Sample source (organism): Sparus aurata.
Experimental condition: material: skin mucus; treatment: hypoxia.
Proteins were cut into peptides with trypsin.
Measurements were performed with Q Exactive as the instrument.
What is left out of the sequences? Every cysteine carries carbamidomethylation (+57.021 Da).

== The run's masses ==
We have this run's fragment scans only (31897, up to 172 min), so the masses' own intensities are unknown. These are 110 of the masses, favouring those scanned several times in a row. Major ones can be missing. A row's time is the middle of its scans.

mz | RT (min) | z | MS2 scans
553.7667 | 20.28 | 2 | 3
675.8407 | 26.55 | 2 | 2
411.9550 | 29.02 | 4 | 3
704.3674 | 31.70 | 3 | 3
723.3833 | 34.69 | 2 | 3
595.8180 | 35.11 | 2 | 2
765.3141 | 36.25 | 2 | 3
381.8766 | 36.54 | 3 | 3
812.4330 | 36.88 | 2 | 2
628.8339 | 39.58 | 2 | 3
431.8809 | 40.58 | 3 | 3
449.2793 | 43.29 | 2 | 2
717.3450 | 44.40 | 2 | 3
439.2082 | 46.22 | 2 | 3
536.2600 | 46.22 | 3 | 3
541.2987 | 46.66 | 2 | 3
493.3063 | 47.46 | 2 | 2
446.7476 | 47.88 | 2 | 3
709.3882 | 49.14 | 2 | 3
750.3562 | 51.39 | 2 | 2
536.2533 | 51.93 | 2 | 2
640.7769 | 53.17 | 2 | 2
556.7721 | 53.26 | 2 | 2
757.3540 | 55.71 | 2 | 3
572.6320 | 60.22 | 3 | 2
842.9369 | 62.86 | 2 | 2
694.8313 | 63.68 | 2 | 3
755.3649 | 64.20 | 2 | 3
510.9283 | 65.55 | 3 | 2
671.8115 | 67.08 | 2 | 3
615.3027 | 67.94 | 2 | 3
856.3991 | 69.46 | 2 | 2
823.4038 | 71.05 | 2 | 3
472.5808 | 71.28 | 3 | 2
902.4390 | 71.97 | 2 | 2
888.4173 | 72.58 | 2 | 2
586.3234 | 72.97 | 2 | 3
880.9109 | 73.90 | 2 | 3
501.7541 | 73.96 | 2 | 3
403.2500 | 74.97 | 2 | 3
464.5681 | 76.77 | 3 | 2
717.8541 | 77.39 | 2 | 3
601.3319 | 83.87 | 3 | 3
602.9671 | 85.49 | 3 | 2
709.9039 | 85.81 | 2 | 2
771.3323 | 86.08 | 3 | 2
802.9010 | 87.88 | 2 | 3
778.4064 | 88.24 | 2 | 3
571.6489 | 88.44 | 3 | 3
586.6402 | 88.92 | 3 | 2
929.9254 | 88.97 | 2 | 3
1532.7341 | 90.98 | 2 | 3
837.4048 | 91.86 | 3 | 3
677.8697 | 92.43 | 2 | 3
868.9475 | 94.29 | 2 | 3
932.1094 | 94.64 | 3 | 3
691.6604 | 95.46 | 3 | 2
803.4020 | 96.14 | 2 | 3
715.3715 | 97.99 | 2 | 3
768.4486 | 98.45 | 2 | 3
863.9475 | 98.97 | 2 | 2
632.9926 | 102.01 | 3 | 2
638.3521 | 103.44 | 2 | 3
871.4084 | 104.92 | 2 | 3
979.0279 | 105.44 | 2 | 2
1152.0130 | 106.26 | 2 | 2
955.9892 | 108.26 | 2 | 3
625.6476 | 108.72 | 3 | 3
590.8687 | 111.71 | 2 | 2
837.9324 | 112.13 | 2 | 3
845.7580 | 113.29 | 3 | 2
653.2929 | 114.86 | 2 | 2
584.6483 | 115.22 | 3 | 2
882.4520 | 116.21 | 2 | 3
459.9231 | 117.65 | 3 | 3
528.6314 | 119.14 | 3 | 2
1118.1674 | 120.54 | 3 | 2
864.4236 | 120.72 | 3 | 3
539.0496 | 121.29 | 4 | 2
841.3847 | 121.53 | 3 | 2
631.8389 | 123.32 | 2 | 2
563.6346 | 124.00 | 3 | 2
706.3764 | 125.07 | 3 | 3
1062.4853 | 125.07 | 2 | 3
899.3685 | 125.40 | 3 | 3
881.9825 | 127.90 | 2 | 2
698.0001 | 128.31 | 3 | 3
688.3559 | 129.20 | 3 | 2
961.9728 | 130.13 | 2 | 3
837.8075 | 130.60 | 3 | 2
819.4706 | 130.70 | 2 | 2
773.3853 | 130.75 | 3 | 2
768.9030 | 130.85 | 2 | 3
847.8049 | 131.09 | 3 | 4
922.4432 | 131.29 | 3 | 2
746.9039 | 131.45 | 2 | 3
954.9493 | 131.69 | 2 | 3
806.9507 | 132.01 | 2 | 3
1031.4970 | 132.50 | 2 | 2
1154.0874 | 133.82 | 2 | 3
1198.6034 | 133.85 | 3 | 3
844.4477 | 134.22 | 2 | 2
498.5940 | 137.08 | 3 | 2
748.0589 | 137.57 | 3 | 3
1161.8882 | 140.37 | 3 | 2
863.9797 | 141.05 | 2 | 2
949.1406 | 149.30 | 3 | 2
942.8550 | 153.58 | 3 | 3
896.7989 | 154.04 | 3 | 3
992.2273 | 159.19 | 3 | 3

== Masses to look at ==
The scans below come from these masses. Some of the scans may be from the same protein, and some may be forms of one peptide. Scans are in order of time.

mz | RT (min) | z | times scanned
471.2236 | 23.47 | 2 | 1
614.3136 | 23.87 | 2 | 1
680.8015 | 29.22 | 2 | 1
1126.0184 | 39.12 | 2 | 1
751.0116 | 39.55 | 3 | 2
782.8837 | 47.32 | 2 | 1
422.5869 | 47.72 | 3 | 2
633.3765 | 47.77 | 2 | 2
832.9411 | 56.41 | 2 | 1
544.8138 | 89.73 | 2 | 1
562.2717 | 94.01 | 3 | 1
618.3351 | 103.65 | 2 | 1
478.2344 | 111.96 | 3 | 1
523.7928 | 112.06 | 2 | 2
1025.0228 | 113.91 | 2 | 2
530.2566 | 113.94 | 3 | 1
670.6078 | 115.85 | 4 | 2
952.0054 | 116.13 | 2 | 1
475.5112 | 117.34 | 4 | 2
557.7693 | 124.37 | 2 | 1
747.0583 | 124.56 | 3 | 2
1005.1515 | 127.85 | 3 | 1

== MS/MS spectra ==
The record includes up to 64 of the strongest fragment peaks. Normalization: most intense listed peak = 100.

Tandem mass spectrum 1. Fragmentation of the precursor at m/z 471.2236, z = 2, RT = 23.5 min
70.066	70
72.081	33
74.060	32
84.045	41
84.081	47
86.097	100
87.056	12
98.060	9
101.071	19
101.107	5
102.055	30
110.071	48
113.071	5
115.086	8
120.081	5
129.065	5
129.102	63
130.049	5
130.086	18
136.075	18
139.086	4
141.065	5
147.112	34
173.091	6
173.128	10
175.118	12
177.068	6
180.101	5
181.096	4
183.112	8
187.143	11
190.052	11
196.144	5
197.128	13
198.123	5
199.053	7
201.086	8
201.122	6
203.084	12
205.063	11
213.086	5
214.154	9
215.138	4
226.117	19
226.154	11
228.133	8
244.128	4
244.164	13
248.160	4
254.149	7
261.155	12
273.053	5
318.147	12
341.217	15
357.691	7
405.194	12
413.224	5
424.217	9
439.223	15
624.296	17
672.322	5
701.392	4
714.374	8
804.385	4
Peak assignments:
147.11 → y1 +K
261.16 → y2 +N
424.22 → y3 +Y
624.30 → y5 +AE
205.06 → b2 +M[+15.9949]G
318.15 → b3 +I
129.10 → y1-H2O
130.09 → y1-NH3
244.13 → y2-NH3
141.07 → b2-CH4SO
254.15 → b3-CH4SO
177.07 → a2
439.22 → precursor-CH4SO 2+
84.05 → immonium E-H2O
84.08 → immonium K-NH3
86.10 → immonium L/I
87.06 → immonium N
101.11 → immonium K
102.06 → immonium E
136.08 → immonium Y
Leading candidate: M[+15.9949]GIAEYNK [high, 99%]

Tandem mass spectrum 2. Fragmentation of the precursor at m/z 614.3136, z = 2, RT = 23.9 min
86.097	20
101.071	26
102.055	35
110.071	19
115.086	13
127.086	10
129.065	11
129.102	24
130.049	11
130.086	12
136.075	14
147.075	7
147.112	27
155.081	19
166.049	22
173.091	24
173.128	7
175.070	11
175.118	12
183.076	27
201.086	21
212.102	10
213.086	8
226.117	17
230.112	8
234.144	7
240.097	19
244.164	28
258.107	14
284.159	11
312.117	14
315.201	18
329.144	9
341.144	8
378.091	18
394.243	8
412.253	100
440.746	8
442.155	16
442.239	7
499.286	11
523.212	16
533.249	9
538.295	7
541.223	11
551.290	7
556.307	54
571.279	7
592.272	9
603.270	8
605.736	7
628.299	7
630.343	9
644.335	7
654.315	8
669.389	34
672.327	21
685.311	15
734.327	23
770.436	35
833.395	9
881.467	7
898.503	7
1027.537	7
Peak assignments:
147.11 → y1 +K
315.20 → y3 +PA
412.25 → y4 +P
499.29 → y5 +S
556.31 → y6 +G
669.39 → y7 +L
770.44 → y8 +T
898.50 → y9 +Q
1027.54 → y10 +E
201.09 → b2 +EA
129.10 → y1-H2O
130.09 → y1-NH3
394.24 → y4-H2O
538.30 → y6-H2O
881.47 → y9-NH3
440.75 → y9-H2O 2+
183.08 → b2-H2O
312.12 → b3-H2O
541.22 → b5-H2O
102.06 → a1
173.09 → a2
212.10 → QT-H2O internal
230.11 → QT internal
240.10 → EQ-H2O internal
258.11 → EQ internal
329.14 → AEQ internal
86.10 → immonium L/I
101.07 → immonium Q
Leading candidate: EAEQTLGSPPAK [high, 99%]

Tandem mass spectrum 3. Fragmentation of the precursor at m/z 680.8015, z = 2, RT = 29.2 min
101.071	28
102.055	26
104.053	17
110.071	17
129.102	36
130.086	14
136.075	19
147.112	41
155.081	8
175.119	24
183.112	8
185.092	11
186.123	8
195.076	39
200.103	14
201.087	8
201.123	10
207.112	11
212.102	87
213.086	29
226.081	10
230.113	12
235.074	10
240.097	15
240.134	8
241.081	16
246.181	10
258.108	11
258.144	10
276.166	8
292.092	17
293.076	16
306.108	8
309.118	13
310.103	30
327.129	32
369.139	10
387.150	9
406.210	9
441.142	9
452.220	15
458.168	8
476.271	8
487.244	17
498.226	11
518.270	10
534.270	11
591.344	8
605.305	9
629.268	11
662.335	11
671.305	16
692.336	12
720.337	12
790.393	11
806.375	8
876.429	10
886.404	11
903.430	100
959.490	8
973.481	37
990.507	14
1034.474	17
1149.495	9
Peak assignments:
147.11 → y1 +K
406.21 → y3 +MQ
534.27 → y4 +Q
605.31 → y5 +A
692.34 → y6 +S
806.38 → y7 +N
903.43 → y8 +P
452.22 → y8 2+
1034.47 → y9 +M
1149.50 → y10 +D
212.10 → b2 +NP
327.13 → b3 +D
458.17 → b4 +M
129.10 → y1-H2O
130.09 → y1-NH3
258.14 → y2-NH3
886.40 → y8-NH3
195.08 → b2-NH3
309.12 → b3-H2O
310.10 → b3-NH3
441.14 → b4-NH3
185.09 → PD-CO internal
200.10 → AQ internal
213.09 → PD internal
498.23 → PNSAQ internal
629.27 → PNSAQM internal
101.07 → immonium Q
104.05 → immonium M
Leading candidate: NPDMPNSAQMQK [high, 99%]
Apparently also in the isolation window: QEEPGVEDTEVK (2+), giving y2 246.18, b2 258.11, b3 387.15, y4 476.27, y6 720.34, y8 876.43, y9 973.48

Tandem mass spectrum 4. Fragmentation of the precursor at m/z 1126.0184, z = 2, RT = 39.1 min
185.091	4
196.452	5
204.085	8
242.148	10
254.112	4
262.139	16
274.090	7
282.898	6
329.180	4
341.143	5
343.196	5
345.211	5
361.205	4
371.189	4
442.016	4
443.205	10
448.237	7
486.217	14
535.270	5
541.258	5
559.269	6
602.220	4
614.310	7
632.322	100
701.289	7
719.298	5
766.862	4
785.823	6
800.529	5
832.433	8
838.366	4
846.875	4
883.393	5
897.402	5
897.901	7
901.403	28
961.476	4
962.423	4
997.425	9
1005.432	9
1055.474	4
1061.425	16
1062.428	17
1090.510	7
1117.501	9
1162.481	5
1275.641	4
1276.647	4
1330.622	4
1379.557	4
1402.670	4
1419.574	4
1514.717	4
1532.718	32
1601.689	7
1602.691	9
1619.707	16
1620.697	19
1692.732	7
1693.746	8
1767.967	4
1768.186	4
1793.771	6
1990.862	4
Peak assignments:
262.14 → y2 +DK
361.21 → y3 +V
448.24 → y4 +S
535.27 → y5 +S
632.32 → y6 +P
832.43 → y8 +SI
961.48 → y9 +E
1090.51 → y10 +E
1275.64 → y12 +GK
1532.72 → y14 +PC
766.86 → y14 2+
1692.73 → y15 +C
846.88 → y15 2+
1793.77 → y16 +T
897.40 → y16 2+
1005.43 → y18 2+ +SE
242.15 → b3 +AAV
329.18 → b4 +S
559.27 → b6 +ET
719.30 → b7 +C
1419.57 → b13
1619.71 → b15 +SI
343.20 → y3-H2O
614.31 → y6-H2O
1514.72 → y14-H2O
838.37 → y15-NH3 2+
541.26 → b6-H2O
701.29 → b7-H2O
1601.69 → b15-H2O
1117.50 → precursor-NH3 2+
185.09 → PS internal
371.19 → PSSV internal
443.21 → PCGK internal
486.22 → PSSVD internal
897.90 → y16 2+ M+1
1276.65 → y12 M+1
1602.69 → b15-H2O M+1
1620.70 → b15 M+1
1693.75 → y15 M+1
Leading candidate: AAVSETCPCGKEESIPSSVDK [high, 99%]

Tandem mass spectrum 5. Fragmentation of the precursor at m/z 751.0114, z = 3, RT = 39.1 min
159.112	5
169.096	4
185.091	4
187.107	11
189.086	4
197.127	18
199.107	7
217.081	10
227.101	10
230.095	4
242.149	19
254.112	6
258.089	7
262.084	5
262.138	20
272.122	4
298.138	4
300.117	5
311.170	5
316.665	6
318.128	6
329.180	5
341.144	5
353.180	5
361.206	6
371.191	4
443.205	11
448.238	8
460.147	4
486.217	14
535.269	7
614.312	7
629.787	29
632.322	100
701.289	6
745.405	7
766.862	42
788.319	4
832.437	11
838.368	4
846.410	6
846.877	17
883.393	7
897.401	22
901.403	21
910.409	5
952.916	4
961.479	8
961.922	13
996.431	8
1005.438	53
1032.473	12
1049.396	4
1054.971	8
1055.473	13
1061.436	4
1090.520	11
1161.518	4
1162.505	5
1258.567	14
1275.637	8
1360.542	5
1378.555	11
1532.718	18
Same neutral mass as scan 4, at another charge and at about the same time. The peaks in common include that scan's y9, y10, y12, y14, y14 2+, y15 2+, y16 2+ and y18 2+.
Peak assignments:
262.14 → y2 +DK
361.21 → y3 +V
448.24 → y4 +S
535.27 → y5 +S
632.32 → y6 +P
316.67 → y6 2+
745.41 → y7 +I
832.44 → y8 +S
961.48 → y9 +E
1090.52 → y10 +E
1275.64 → y12 +GK
1532.72 → y14 +PC
766.86 → y14 2+
846.88 → y15 2+ +C
897.40 → y16 2+ +T
961.92 → y17 2+ +E
1005.44 → y18 2+ +S
1054.97 → y19 2+ +V
242.15 → b3 +AAV
329.18 → b4 +S
614.31 → y6-H2O
838.37 → y15-NH3 2+
952.92 → y17-H2O 2+
996.43 → y18-H2O 2+
311.17 → b4-H2O
701.29 → b7-H2O
159.11 → VS-CO internal
169.10 → VS-H2O internal
185.09 → PS internal
187.11 → VS internal
189.09 → SE-CO internal
217.08 → SE internal
230.10 → CP-CO internal
254.11 → PSS-H2O internal
258.09 → CP internal
262.08 → TC internal
272.12 → PSS internal
300.12 → SET-H2O internal
318.13 → SET internal
371.19 → PSSV internal
443.21 → PCGK internal
486.22 → PSSVD internal
1055.47 → y19 2+ M+1
Leading candidate: AAVSETCPCGKEESIPSSVDK [high, 99%]

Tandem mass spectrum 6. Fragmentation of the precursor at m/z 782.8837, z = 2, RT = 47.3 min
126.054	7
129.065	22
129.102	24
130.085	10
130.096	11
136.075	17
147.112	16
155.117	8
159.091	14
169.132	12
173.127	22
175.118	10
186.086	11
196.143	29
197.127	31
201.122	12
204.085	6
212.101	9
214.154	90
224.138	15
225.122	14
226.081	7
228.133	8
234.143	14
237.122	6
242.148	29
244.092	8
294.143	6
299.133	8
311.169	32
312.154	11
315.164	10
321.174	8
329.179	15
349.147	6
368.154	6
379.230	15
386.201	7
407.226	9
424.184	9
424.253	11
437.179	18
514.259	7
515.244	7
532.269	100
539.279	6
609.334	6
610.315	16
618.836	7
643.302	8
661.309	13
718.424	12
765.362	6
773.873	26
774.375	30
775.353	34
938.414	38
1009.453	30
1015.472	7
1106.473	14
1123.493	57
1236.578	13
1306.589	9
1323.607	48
Peak assignments:
147.11 → y1 +K
234.14 → y2 +S
321.17 → y3 +S
532.27 → y5 +PN
661.31 → y6 +E
775.35 → y7 +N
938.41 → y8 +Y
1009.45 → y9 +A
1123.49 → y10 +N
1236.58 → y11 +I
1323.61 → y12 +S
242.15 → b2 +QI
329.18 → b3 +S
129.10 → y1-H2O
130.09 → y1-NH3
514.26 → y5-H2O
515.24 → y5-NH3
643.30 → y6-H2O
1106.47 → y10-NH3
1306.59 → y12-NH3
224.14 → b2-H2O
225.12 → b2-NH3
311.17 → b3-H2O
312.15 → b3-NH3
424.25 → b4-H2O
539.28 → b5-NH3
609.33 → b6-H2O
610.32 → b6-NH3
1015.47 → b9-H2O
214.15 → a2
773.87 → precursor-H2O 2+
173.13 → IS-CO internal
186.09 → NA internal
201.12 → IS internal
212.10 → PN internal
226.08 → NE-H2O internal
228.13 → IN internal
244.09 → NE internal
299.13 → PNS internal
315.16 → SIN internal
349.15 → NAY internal
386.20 → SINA internal
136.08 → immonium Y
774.38 → precursor-H2O 2+ M+1
Leading candidate: QISINAYNEPNSSK [high, 99%]

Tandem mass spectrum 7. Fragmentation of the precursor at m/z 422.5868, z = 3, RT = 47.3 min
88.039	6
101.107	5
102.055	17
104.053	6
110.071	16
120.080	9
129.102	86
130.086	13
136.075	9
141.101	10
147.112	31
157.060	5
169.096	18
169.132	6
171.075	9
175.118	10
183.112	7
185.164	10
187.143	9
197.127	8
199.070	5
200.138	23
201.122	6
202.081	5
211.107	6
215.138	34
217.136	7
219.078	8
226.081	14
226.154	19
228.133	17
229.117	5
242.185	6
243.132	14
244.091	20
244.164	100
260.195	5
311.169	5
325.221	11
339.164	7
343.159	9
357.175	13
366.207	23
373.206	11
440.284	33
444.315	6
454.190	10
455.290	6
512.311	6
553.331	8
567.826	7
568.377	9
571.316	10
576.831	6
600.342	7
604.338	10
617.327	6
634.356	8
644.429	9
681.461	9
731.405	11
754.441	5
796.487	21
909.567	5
Peak assignments:
147.11 → y1 +K
244.16 → y2 +P
440.28 → y4 +PV
568.38 → y5 +K
681.46 → y6 +L
796.49 → y7 +D
909.57 → y8 +L
455.29 → y8 2+
512.31 → y9 2+ +N
576.83 → y10 2+ +E
243.13 → b2 +IE
357.18 → b3 +N
129.10 → y1-H2O
130.09 → y1-NH3
226.15 → y2-H2O
325.22 → y3-H2O
567.83 → y10-H2O 2+
339.16 → b3-H2O
215.14 → a2
343.16 → NLD internal
88.04 → immonium D
101.11 → immonium K
102.06 → immonium E
Leading candidate: IENLDLKPVPK [high, 99%]

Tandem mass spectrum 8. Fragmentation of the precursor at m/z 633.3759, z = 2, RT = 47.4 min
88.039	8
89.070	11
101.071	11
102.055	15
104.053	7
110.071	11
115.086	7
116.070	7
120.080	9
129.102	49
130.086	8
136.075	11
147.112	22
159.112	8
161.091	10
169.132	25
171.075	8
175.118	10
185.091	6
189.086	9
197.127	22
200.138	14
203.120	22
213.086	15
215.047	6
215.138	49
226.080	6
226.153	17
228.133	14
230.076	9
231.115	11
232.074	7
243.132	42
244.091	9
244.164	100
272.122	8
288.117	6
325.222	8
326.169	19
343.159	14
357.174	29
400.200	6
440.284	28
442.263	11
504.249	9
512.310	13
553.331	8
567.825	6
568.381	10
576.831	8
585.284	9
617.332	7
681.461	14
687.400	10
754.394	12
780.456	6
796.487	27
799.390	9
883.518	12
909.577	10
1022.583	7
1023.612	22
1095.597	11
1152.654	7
Same neutral mass as scan 7, at another charge and at about the same time. Recurring here: scan 7's y2, y4, y5, y6, y7, y8, y9 2+ and y10 2+.
Peak assignments:
147.11 → y1 +K
244.16 → y2 +P
440.28 → y4 +PV
568.38 → y5 +K
681.46 → y6 +L
796.49 → y7 +D
909.58 → y8 +L
1023.61 → y9 +N
512.31 → y9 2+
1152.65 → y10 +E
576.83 → y10 2+
243.13 → b2 +IE
357.17 → b3 +N
585.28 → b5 +LD
1022.58 → b9
129.10 → y1-H2O
130.09 → y1-NH3
226.15 → y2-H2O
325.22 → y3-H2O
567.83 → y10-H2O 2+
215.14 → a2
169.13 → PV-CO internal
197.13 → PV internal
200.14 → NL-CO internal
226.08 → EN-H2O internal
228.13 → NL internal
244.09 → EN internal
343.16 → NLD internal
88.04 → immonium D
102.06 → immonium E
Leading candidate: IENLDLKPVPK [high, 99%]

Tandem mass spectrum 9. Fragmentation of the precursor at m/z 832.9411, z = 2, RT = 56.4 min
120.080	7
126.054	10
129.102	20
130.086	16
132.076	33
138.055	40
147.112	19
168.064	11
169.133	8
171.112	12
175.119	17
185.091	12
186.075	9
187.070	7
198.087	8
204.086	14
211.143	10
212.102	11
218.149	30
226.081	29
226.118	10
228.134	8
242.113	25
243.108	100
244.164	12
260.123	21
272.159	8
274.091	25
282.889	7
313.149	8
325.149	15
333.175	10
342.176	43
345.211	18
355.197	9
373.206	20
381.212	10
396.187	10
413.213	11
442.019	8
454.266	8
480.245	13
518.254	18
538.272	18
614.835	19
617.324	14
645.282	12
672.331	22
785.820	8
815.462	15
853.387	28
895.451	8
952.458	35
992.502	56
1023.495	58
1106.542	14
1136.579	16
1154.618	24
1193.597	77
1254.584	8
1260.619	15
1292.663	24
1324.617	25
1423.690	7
Peak assignments:
175.12 → y1 +R
538.27 → y4 +PHE
853.39 → y7 +SNN
952.46 → y8 +V
1023.50 → y9 +A
1136.58 → y10 +L
1193.60 → y11 +G
1292.66 → y12 +V
260.12 → b3 +TTG
373.21 → b4 +L
185.09 → b2-H2O
242.11 → b3-H2O
355.20 → b4-H2O
454.27 → b5-H2O
345.21 → a4
272.16 → TGL internal
Leading candidate: TTGLVGLAVSNNPHER [high, 99%]

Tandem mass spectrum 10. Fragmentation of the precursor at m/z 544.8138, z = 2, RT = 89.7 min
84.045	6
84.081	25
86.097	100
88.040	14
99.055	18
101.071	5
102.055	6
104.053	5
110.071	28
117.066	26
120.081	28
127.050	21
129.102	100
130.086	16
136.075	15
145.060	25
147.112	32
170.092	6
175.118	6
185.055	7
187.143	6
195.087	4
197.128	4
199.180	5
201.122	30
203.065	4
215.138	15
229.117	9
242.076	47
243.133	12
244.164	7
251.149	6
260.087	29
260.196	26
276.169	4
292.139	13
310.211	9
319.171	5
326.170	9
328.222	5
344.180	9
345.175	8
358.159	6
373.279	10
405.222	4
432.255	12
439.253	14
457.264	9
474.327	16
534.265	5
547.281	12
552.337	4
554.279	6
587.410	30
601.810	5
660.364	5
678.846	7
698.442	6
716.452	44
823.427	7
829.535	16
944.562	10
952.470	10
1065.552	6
Peak assignments:
147.11 → y1 +K
260.20 → y2 +I
373.28 → y3 +I
474.33 → y4 +T
587.41 → y5 +L
716.45 → y6 +E
829.54 → y7 +L
944.56 → y8 +D
145.06 → b2 +GS
260.09 → b3 +D
129.10 → y1-H2O
130.09 → y1-NH3
698.44 → y6-H2O
127.05 → b2-H2O
242.08 → b3-H2O
117.07 → a2
185.06 → SD-H2O internal
187.14 → LT-CO internal
197.13 → LT-H2O internal
201.12 → DL-CO internal
203.07 → SD internal
215.14 → LT internal
229.12 → DL internal
243.13 → LE internal
310.21 → LTI-H2O internal
326.17 → ELT-H2O internal
328.22 → LTI internal
344.18 → ELT internal
358.16 → DLE internal
457.26 → LELT internal
84.05 → immonium E-H2O
84.08 → immonium K-NH3
86.10 → immonium L/I
88.04 → immonium D
102.06 → immonium E
Leading candidate: GSDLELTIIK [high, 99%]
Apparently also in the isolation window: FKPGHLEYIDISGR (3+), giving y1 175.12, b2 276.17, y3 319.17, y4 432.26, y5 547.28, y6 660.36, y7 823.43, y8 952.47, y9 1065.55

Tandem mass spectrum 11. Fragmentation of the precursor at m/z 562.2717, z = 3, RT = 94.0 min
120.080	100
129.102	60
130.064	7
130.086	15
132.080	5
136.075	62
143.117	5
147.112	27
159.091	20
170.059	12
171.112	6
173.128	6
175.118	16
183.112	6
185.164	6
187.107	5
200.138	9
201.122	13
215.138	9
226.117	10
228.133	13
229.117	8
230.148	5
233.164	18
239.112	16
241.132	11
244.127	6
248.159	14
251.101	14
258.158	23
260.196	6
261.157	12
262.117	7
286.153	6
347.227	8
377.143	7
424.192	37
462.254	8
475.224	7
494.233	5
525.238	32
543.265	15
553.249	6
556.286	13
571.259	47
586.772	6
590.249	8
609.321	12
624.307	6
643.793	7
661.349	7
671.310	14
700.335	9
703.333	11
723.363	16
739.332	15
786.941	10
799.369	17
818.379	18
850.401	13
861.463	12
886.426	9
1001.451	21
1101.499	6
Peak assignments:
147.11 → y1 +K
248.16 → y2 +T
347.23 → y3 +V
462.25 → y4 +D
609.32 → y5 +F
723.36 → y6 +N
886.43 → y7 +Y
1001.45 → y8 +D
239.11 → b2 +HT
424.19 → b4 +GQ
571.26 → b5 +F
799.37 → b7 +LD
129.10 → y1-H2O
130.09 → y1-NH3
230.15 → y2-H2O
553.25 → b5-H2O
543.27 → a5
173.13 → VT-CO internal
183.11 → VT-H2O internal
201.12 → VT internal
229.12 → LD internal
233.16 → FL-CO internal
261.16 → FL internal
262.12 → NF internal
377.14 → NFD internal
120.08 → immonium F
136.08 → immonium Y
Leading candidate: HTGQFLDYNFDVTK [high, 99%]

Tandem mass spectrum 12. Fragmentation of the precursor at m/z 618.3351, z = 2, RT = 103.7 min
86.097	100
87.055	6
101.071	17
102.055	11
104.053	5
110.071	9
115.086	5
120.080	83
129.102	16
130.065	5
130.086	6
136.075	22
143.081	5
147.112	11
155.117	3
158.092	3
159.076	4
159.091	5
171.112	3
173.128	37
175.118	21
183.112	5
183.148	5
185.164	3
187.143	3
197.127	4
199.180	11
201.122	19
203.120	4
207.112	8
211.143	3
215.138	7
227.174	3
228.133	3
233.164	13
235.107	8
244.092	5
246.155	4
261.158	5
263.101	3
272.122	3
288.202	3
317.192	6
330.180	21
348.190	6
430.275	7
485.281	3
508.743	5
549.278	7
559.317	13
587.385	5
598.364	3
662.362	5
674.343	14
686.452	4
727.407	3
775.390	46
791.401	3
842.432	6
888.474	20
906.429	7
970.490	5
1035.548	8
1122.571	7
Peak assignments:
175.12 → y1 +R
246.16 → y2 +A
317.19 → y3 +A
430.28 → y4 +I
559.32 → y5 +E
674.34 → y6 +D
775.39 → y7 +T
888.47 → y8 +L
1035.55 → y9 +F
1122.57 → y10 +S
201.12 → b2 +LS
348.19 → b3 +F
158.09 → y1-NH3
183.11 → b2-H2O
330.18 → b3-H2O
173.13 → a2
115.09 → AA-CO internal
143.08 → AA internal
187.14 → LT-CO internal
197.13 → LT-H2O internal
207.11 → SF-CO internal
215.14 → LT internal
233.16 → FL-CO internal
235.11 → SF internal
261.16 → FL internal
86.10 → immonium L/I
102.06 → immonium E
120.08 → immonium F
Leading candidate: LSFLTDEIAAR [high, 99%]

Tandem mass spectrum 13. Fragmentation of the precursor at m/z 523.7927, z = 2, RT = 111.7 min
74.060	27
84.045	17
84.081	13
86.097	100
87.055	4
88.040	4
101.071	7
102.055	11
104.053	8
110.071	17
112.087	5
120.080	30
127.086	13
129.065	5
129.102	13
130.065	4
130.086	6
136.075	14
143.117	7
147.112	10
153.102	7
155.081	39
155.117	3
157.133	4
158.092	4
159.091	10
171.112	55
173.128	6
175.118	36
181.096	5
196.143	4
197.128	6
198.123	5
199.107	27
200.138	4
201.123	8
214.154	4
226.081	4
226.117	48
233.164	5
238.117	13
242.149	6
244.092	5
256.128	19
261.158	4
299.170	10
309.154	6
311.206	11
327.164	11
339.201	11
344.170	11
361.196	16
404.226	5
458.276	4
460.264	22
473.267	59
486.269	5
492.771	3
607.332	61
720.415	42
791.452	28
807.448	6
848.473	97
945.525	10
Peak assignments:
175.12 → y1 +R
361.20 → y2 +W
460.26 → y3 +V
607.33 → y4 +F
720.42 → y5 +L
791.45 → y6 +A
848.47 → y7 +G
945.53 → y8 +P
473.27 → y8 2+
199.11 → b2 +TP
256.13 → b3 +G
327.16 → b4 +A
158.09 → y1-NH3
344.17 → y2-NH3
181.10 → b2-H2O
238.12 → b3-H2O
309.15 → b4-H2O
74.06 → a1
171.11 → a2
299.17 → a4
101.07 → GA-CO internal
127.09 → PG-CO internal
129.07 → GA internal
155.08 → PG internal
226.12 → PGA internal
233.16 → LF-CO internal
242.15 → GAL internal
261.16 → LF internal
339.20 → PGAL internal
486.27 → PGALF internal
86.10 → immonium L/I
112.09 → immonium R-NH3
120.08 → immonium F
159.09 → immonium W
Leading candidate: TPGALFVWR [high, 99%]

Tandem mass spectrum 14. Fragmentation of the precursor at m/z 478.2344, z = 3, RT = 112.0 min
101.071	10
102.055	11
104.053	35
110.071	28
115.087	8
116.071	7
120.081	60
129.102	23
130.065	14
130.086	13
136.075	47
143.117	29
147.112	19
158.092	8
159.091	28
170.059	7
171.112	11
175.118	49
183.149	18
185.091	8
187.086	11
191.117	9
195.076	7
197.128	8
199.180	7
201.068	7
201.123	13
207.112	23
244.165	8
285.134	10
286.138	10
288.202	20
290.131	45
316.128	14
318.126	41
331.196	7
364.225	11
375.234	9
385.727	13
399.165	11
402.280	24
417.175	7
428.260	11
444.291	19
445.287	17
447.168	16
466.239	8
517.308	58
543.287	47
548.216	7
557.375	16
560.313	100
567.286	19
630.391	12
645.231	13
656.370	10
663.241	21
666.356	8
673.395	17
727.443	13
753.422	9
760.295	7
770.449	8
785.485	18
Peak assignments:
175.12 → y1 +R
288.20 → y2 +I
445.29 → y3 +R[+0.9840]
560.31 → y4 +D
673.40 → y5 +L
770.45 → y6 +P
385.73 → y6 2+
318.13 → b2 +MW
447.17 → b3 +E
548.22 → b4 +T
663.24 → b5 +D
760.30 → b6 +P
158.09 → y1-NH3
428.26 → y3-NH3
543.29 → y4-NH3
656.37 → y5-NH3
753.42 → y6-NH3
645.23 → b5-H2O
290.13 → a2
316.13 → WE internal
399.17 → WET-H2O internal
417.18 → WET internal
102.06 → immonium E
104.05 → immonium M
159.09 → immonium W
Leading candidate: MWETDPLDR[+0.9840]IR [fairly high, 90%]

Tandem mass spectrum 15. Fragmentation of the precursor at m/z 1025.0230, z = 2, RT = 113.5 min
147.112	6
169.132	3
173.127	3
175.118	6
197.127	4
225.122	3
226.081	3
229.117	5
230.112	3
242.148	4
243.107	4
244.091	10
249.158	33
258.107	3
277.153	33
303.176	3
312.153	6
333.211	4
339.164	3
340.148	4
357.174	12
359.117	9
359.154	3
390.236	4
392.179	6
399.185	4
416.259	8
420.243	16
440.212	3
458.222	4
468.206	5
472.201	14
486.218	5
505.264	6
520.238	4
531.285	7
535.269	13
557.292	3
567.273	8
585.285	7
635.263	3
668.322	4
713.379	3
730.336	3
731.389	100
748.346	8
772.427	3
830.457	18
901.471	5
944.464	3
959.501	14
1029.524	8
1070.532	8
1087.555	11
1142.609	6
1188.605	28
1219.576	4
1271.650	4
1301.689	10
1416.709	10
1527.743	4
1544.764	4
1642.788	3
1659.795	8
Peak assignments:
147.11 → y1 +K
333.21 → y3 +SV
420.24 → y4 +S
535.27 → y5 +D
731.39 → y7 +PV
830.46 → y8 +V
959.50 → y9 +E
1087.56 → y10 +Q
1188.61 → y11 +T
1301.69 → y12 +L
1416.71 → y13 +D
1544.76 → y14 +Q
1659.80 → y15 +D
277.15 → b2 +LY
390.24 → b3 +L
505.26 → b4 +D
748.35 → b6 +QD
1219.58 → b10
713.38 → y7-H2O
1070.53 → y10-NH3
1527.74 → y14-NH3
730.34 → b6-H2O
944.46 → b8-H2O
249.16 → a2
169.13 → VP-CO internal
197.13 → VP internal
229.12 → LD internal
230.11 → TQ internal
244.09 → DQ internal
258.11 → QE internal
312.15 → PVD internal
357.17 → LDQ internal
359.12 → DQD internal
359.15 → TQE internal
392.18 → YLD internal
399.19 → PVDS internal
458.22 → QDLT internal
472.20 → LDQD internal
486.22 → PVDSS internal
520.24 → YLDQ internal
585.29 → PVDSSV internal
Leading candidate: LYLDQDLTQEVPVDSSVK [high, 99%]

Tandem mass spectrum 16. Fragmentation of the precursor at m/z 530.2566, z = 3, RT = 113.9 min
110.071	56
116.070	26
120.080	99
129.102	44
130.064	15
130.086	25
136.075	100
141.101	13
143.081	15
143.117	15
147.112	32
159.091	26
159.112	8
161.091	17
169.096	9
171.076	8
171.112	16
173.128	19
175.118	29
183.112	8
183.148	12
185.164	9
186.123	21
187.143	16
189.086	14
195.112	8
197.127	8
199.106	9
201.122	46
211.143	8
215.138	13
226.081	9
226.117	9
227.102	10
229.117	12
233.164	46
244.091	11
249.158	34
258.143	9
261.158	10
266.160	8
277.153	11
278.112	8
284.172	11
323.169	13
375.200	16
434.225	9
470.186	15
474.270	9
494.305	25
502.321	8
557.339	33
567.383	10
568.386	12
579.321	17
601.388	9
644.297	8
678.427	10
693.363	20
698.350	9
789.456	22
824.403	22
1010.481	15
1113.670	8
Peak assignments:
175.12 → y1 +R
579.32 → y4 +EFK
693.36 → y5 +N
824.40 → y6 +M
1010.48 → y7 +W
644.30 → y9 2+ +YN
189.09 → b2 +ST
171.08 → b2-H2O
161.09 → a2
120.08 → immonium F
136.08 → immonium Y
159.09 → immonium W
Leading candidate: STLYNWMNEFKR [high, 99%]
Apparently also in the isolation window: FINVPPQIALPLHK (3+), giving y1 147.11, b2 261.16, y2 284.17, b3 375.20, b4 474.27, y4 494.31, y6 678.43, y10 1113.67

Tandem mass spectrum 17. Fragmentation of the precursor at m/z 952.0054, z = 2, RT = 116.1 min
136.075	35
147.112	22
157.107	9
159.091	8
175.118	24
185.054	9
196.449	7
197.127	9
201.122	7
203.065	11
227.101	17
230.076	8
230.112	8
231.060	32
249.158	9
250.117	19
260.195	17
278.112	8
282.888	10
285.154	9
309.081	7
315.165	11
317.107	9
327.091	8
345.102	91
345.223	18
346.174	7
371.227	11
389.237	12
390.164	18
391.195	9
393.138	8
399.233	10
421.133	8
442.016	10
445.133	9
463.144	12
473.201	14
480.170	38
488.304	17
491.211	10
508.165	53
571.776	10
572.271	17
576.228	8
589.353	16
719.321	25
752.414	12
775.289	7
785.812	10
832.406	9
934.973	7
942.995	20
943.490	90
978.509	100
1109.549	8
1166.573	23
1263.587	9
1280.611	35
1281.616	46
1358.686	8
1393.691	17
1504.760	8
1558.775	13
Peak assignments:
175.12 → y1 +R
345.22 → y3 +LG
1504.76 → y14
399.23 → b3 +RIE
1558.78 → b14
157.11 → y1-H2O
943.00 → precursor-H2O 2+
943.49 → precursor-NH3 2+
Leading candidate: RIESAVSQMQSVIELGR [low, 60%]
Apparently also in the isolation window: DDNYINGMPEYTVEIK (2+), giving y1 147.11, b2 231.06, y2 260.20, b3 345.10, y3 389.24, y4 488.30, b4 508.17, y5 589.35, y6 752.41, y8 978.51, y9 1109.55, y10 1166.57, y11 1280.61, y12 1393.69

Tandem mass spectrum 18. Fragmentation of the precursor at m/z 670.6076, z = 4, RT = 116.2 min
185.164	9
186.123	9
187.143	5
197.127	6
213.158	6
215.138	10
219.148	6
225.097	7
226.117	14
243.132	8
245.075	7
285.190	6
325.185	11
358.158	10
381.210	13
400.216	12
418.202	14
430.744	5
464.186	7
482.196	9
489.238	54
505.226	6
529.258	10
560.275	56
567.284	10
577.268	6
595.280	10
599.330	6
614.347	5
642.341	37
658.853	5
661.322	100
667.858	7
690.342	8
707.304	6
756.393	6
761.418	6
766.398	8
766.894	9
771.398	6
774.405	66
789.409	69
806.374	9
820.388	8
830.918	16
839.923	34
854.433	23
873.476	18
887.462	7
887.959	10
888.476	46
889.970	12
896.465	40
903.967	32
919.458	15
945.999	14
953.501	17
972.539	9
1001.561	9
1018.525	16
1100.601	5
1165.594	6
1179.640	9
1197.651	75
Peak assignments:
418.20 → y3 +NER
489.24 → y4 +A
560.28 → y5 +A
661.32 → y6 +T
774.41 → y7 +L
873.48 → y8 +V
972.54 → y9 +V
1100.60 → y10 +Q
1197.65 → y11 +P
599.33 → y11 2+
667.86 → y12 2+ +H
839.92 → y15 2+ +EQS
896.47 → y16 2+ +L
946.00 → y17 2+ +V
285.19 → b3 +VGK
400.22 → b4 +D
529.26 → b5 +E
642.34 → b6 +L
789.41 → b7 +F
888.48 → b8 +V
1001.56 → b9 +L
854.43 → b15 2+
903.97 → b16 2+ +V
953.50 → b17 2+ +V
756.39 → y7-H2O
1179.64 → y11-H2O
658.85 → y12-H2O 2+
766.40 → y14-H2O 2+
766.89 → y14-NH3 2+
830.92 → y15-H2O 2+
887.46 → y16-H2O 2+
887.96 → y16-NH3 2+
771.40 → b7-H2O
614.35 → a6
761.42 → a7
185.16 → VL-CO internal
186.12 → GK internal
187.14 → LT-CO internal
197.13 → LT-H2O internal
213.16 → VL internal
215.14 → LT internal
225.10 → SH internal
226.12 → PQ internal
243.13 → EL internal
245.08 → DE internal
325.19 → PQV internal
358.16 → DEL internal
482.20 → EQSH internal
505.23 → DELF internal
Leading candidate: VGKDELFVLEQSHPQVVLTAANER [high, 99%]

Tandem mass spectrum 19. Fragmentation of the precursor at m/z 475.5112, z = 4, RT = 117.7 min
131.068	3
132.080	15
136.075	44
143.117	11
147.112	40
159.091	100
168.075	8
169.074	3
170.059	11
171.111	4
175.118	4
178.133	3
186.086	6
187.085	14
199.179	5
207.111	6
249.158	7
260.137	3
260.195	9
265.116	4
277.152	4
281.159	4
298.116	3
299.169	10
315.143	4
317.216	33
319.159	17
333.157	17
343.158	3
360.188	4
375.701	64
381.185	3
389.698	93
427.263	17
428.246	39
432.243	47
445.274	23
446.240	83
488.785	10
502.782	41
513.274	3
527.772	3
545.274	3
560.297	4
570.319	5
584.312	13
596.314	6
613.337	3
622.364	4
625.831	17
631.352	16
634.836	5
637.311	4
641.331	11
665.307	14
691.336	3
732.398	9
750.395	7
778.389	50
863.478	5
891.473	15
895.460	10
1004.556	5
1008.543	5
Peak assignments:
147.11 → y1 +K
260.20 → y2 +L
317.22 → y3 +G
445.27 → y4 +Q
631.35 → y5 +W
732.40 → y6 +T
895.46 → y7 +Y
1008.54 → y8 +I
171.11 → b2 +LG
513.27 → b5 +GRE
641.33 → b6 +Q
778.39 → b7 +H
389.70 → b7 2+
260.14 → b7 3+
891.47 → b8 +I
446.24 → b8 2+
1004.56 → b9 +I
502.78 → b9 2+
584.31 → b10 2+ +Y
634.84 → b11 2+ +T
427.26 → y4-H2O
428.25 → y4-NH3
381.19 → b7-NH3 2+
625.83 → b11-H2O 2+
143.12 → a2
613.34 → a6
750.40 → a7
863.48 → a8
186.09 → QG internal
249.16 → IY-CO internal
265.12 → YT internal
277.15 → IY internal
299.17 → QGL internal
315.14 → WQ internal
136.08 → immonium Y
159.09 → immonium W
Leading candidate: LGGREQHIIYTWQGLK [high, 99%]

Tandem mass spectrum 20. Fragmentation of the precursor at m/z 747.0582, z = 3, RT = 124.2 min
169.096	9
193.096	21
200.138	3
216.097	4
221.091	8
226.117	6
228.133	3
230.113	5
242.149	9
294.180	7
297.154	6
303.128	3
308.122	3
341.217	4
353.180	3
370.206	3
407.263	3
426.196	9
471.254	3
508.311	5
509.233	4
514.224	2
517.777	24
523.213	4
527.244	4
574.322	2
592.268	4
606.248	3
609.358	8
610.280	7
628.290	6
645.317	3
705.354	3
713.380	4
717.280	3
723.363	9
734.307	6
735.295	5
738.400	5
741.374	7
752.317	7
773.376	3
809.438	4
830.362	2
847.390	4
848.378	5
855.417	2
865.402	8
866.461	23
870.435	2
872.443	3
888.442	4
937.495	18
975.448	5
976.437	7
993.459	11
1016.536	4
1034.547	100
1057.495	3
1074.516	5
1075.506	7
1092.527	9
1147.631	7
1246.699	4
Peak assignments:
294.18 → y2 +FK
407.26 → y3 +L
508.31 → y4 +T
609.36 → y5 +T
738.40 → y6 +E
809.44 → y7 +A
866.46 → y8 +G
937.50 → y9 +A
1034.55 → y10 +P
517.78 → y10 2+
1147.63 → y11 +L
574.32 → y11 2+
1246.70 → y12 +V
221.09 → b2 +GY
308.12 → b3 +S
523.21 → b5 +NT
752.32 → b7 +TQ
865.40 → b8 +I
993.46 → b9 +Q
1092.53 → b10 +V
1016.54 → y10-H2O
606.25 → b6-H2O
734.31 → b7-H2O
735.30 → b7-NH3
847.39 → b8-H2O
848.38 → b8-NH3
975.45 → b9-H2O
976.44 → b9-NH3
1074.52 → b10-H2O
1075.51 → b10-NH3
193.10 → a2
741.37 → precursor-NH3 3+
169.10 → PA internal
200.14 → QV-CO internal
216.10 → NT internal
226.12 → PAG internal
228.13 → QV internal
230.11 → TQ internal
242.15 → QI internal
297.15 → PAGA internal
303.13 → SNT internal
341.22 → IQV internal
370.21 → QIQ internal
426.20 → PAGAE internal
471.25 → TQIQ internal
527.24 → PAGAET internal
Leading candidate: GYSNTTQIQVLPAGAETTLFK [high, 99%]

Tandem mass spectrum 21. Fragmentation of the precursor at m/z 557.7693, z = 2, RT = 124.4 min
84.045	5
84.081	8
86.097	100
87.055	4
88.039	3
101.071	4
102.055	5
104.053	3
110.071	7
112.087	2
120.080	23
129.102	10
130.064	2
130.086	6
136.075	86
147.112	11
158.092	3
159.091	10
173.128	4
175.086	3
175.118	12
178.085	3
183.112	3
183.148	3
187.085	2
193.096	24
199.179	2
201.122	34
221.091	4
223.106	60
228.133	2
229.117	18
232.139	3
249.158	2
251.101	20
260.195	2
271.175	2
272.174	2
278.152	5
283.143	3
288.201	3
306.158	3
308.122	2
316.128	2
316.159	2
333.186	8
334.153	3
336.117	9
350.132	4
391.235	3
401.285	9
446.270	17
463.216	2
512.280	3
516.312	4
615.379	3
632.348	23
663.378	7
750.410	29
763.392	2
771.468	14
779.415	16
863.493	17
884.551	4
Peak assignments:
175.12 → y1 +R
232.14 → y2 +G
333.19 → y3 +T
446.27 → y4 +I
632.35 → y5 +W
779.42 → y6 +F
336.12 → b3 +DGY
158.09 → y1-NH3
316.16 → y3-NH3
88.04 → a1
308.12 → a3
193.10 → GY-CO internal
221.09 → GY internal
306.16 → FW-CO internal
334.15 → FW internal
86.10 → immonium L/I
112.09 → immonium R-NH3
120.08 → immonium F
136.08 → immonium Y
159.09 → immonium W
Leading candidate: DGYFWITGR [high, 99%]
Apparently also in the isolation window: SYISFDILR (2+), giving b2 251.10, y2 288.20, y3 401.29, y4 516.31, y5 663.38, y6 750.41, y7 863.49

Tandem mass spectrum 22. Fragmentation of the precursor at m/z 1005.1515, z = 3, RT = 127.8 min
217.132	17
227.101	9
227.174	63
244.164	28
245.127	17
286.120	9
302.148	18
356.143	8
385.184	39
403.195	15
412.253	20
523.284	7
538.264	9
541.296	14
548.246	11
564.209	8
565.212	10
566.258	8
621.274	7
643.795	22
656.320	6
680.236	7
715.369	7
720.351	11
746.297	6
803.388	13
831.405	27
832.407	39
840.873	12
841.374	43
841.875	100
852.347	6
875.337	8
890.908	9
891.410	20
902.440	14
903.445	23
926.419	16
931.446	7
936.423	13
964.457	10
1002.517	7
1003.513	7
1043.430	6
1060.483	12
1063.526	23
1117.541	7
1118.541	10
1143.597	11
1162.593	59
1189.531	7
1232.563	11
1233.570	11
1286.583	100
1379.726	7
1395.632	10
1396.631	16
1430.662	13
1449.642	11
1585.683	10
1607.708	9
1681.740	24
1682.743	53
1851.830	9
Peak assignments:
244.16 → y2 +PK
412.25 → y4 +PA
541.30 → y5 +E
656.32 → y6 +D
803.39 → y7 +F
931.45 → y8 +Q
1060.48 → y9 +E
1189.53 → y10 +E
1286.58 → y11 +P
643.80 → y11 2+
1449.64 → y12 +Y
1607.71 → y14 +GT
1851.83 → y16 +PF
926.42 → y16 2+
227.17 → b2 +LL
964.46 → b8
1063.53 → b9 +V
1162.59 → b10 +V
523.28 → y5-H2O
832.41 → b7-NH3
217.13 → PF-CO internal
227.10 → PE internal
245.13 → PF internal
302.15 → PFG internal
356.14 → PEE internal
403.20 → PFGT internal
566.26 → PFGTY internal
746.30 → PEEQFD internal
Leading candidate: LLSEKYDDVVPFGTYPEEQFDEPAPK [high, 99%]

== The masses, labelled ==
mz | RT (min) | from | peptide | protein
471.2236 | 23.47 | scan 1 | M[+15.9949]GIAEYNK | IARS1
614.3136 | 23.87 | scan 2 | EAEQTLGSPPAK | ACSS2
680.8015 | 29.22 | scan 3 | NPDMPNSAQMQK | SMARCA1
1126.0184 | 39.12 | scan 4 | AAVSETCPCGKEESIPSSVDK | PPA1
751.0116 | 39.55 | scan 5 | AAVSETCPCGKEESIPSSVDK | PPA1
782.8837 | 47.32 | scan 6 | QISINAYNEPNSSK | SMARCA1
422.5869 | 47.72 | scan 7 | IENLDLKPVPK | scinlb
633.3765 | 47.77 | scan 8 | IENLDLKPVPK | scinlb
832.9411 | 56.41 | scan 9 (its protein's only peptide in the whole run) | TTGLVGLAVSNNPHER | NDUFA5 (rests on one peptide)
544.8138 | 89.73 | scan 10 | GSDLELTIIK | IARS1
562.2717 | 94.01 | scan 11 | HTGQFLDYNFDVTK | ACSS2
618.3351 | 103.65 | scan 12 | LSFLTDEIAAR | Si:dkey-17e16.9 (A0A671WXM6)
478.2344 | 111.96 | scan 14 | MWETDPLDR[+0.9840]IR | scinlb
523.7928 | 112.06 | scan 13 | TPGALFVWR | scinlb
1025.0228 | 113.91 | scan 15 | LYLDQDLTQEVPVDSSVK | IARS1
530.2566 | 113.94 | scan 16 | STLYNWMNEFKR | SMARCA1
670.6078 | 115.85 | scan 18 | VGKDELFVLEQSHPQVVLTAANER | FSCN1
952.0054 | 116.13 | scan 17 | RIESAVSQMQSVIELGR (uncertain) | IARS1, if the peptide is right
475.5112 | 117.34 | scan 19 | LGGREQHIIYTWQGLK | scinlb
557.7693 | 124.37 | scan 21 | DGYFWITGR | ACSS2
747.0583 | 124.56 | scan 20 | GYSNTTQIQVLPAGAETTLFK | scinlb
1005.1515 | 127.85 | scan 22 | LLSEKYDDVVPFGTYPEEQFDEPAPK | Si:dkey-17e16.9 (A0A671WXM6)

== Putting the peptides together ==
- Scans 1, 10 and 15: 3 peptides of Isoleucine--tRNA ligase, cytoplasmic (IARS1, A0A671U5C9). These scans cover residues 137-144, 1088-1097 and 1259-1276 of its 1294 residues. Scan 17 may belong here too.
- Scans 2, 11 and 21: 3 peptides of Propionate--CoA ligase (ACSS2, A0A671Z0X7). These scans cover residues 58-71, 239-250 and 554-562 of its 696 residues.
- Scans 3, 6 and 16: 3 peptides of SNF2 related chromatin remodeling ATPase 5 (SMARCA1, A0A671UXN3). These scans cover residues 221-232, 521-534 and 790-801 of its 1040 residues.
- Scans 7, 8, 13, 14, 19 and 20: 5 peptides of Scinderin like b (scinlb, A0A671XSP4). These scans cover residues 21-31, 325-345, 437-452, 553-561 and 718-728 of its 731 residues.
- Scans 12 and 22: 2 peptides of Si:dkey-17e16.9 (LOC115573718, A0A671WXM6). These scans cover residues 566-591 and 601-611 of its 633 residues.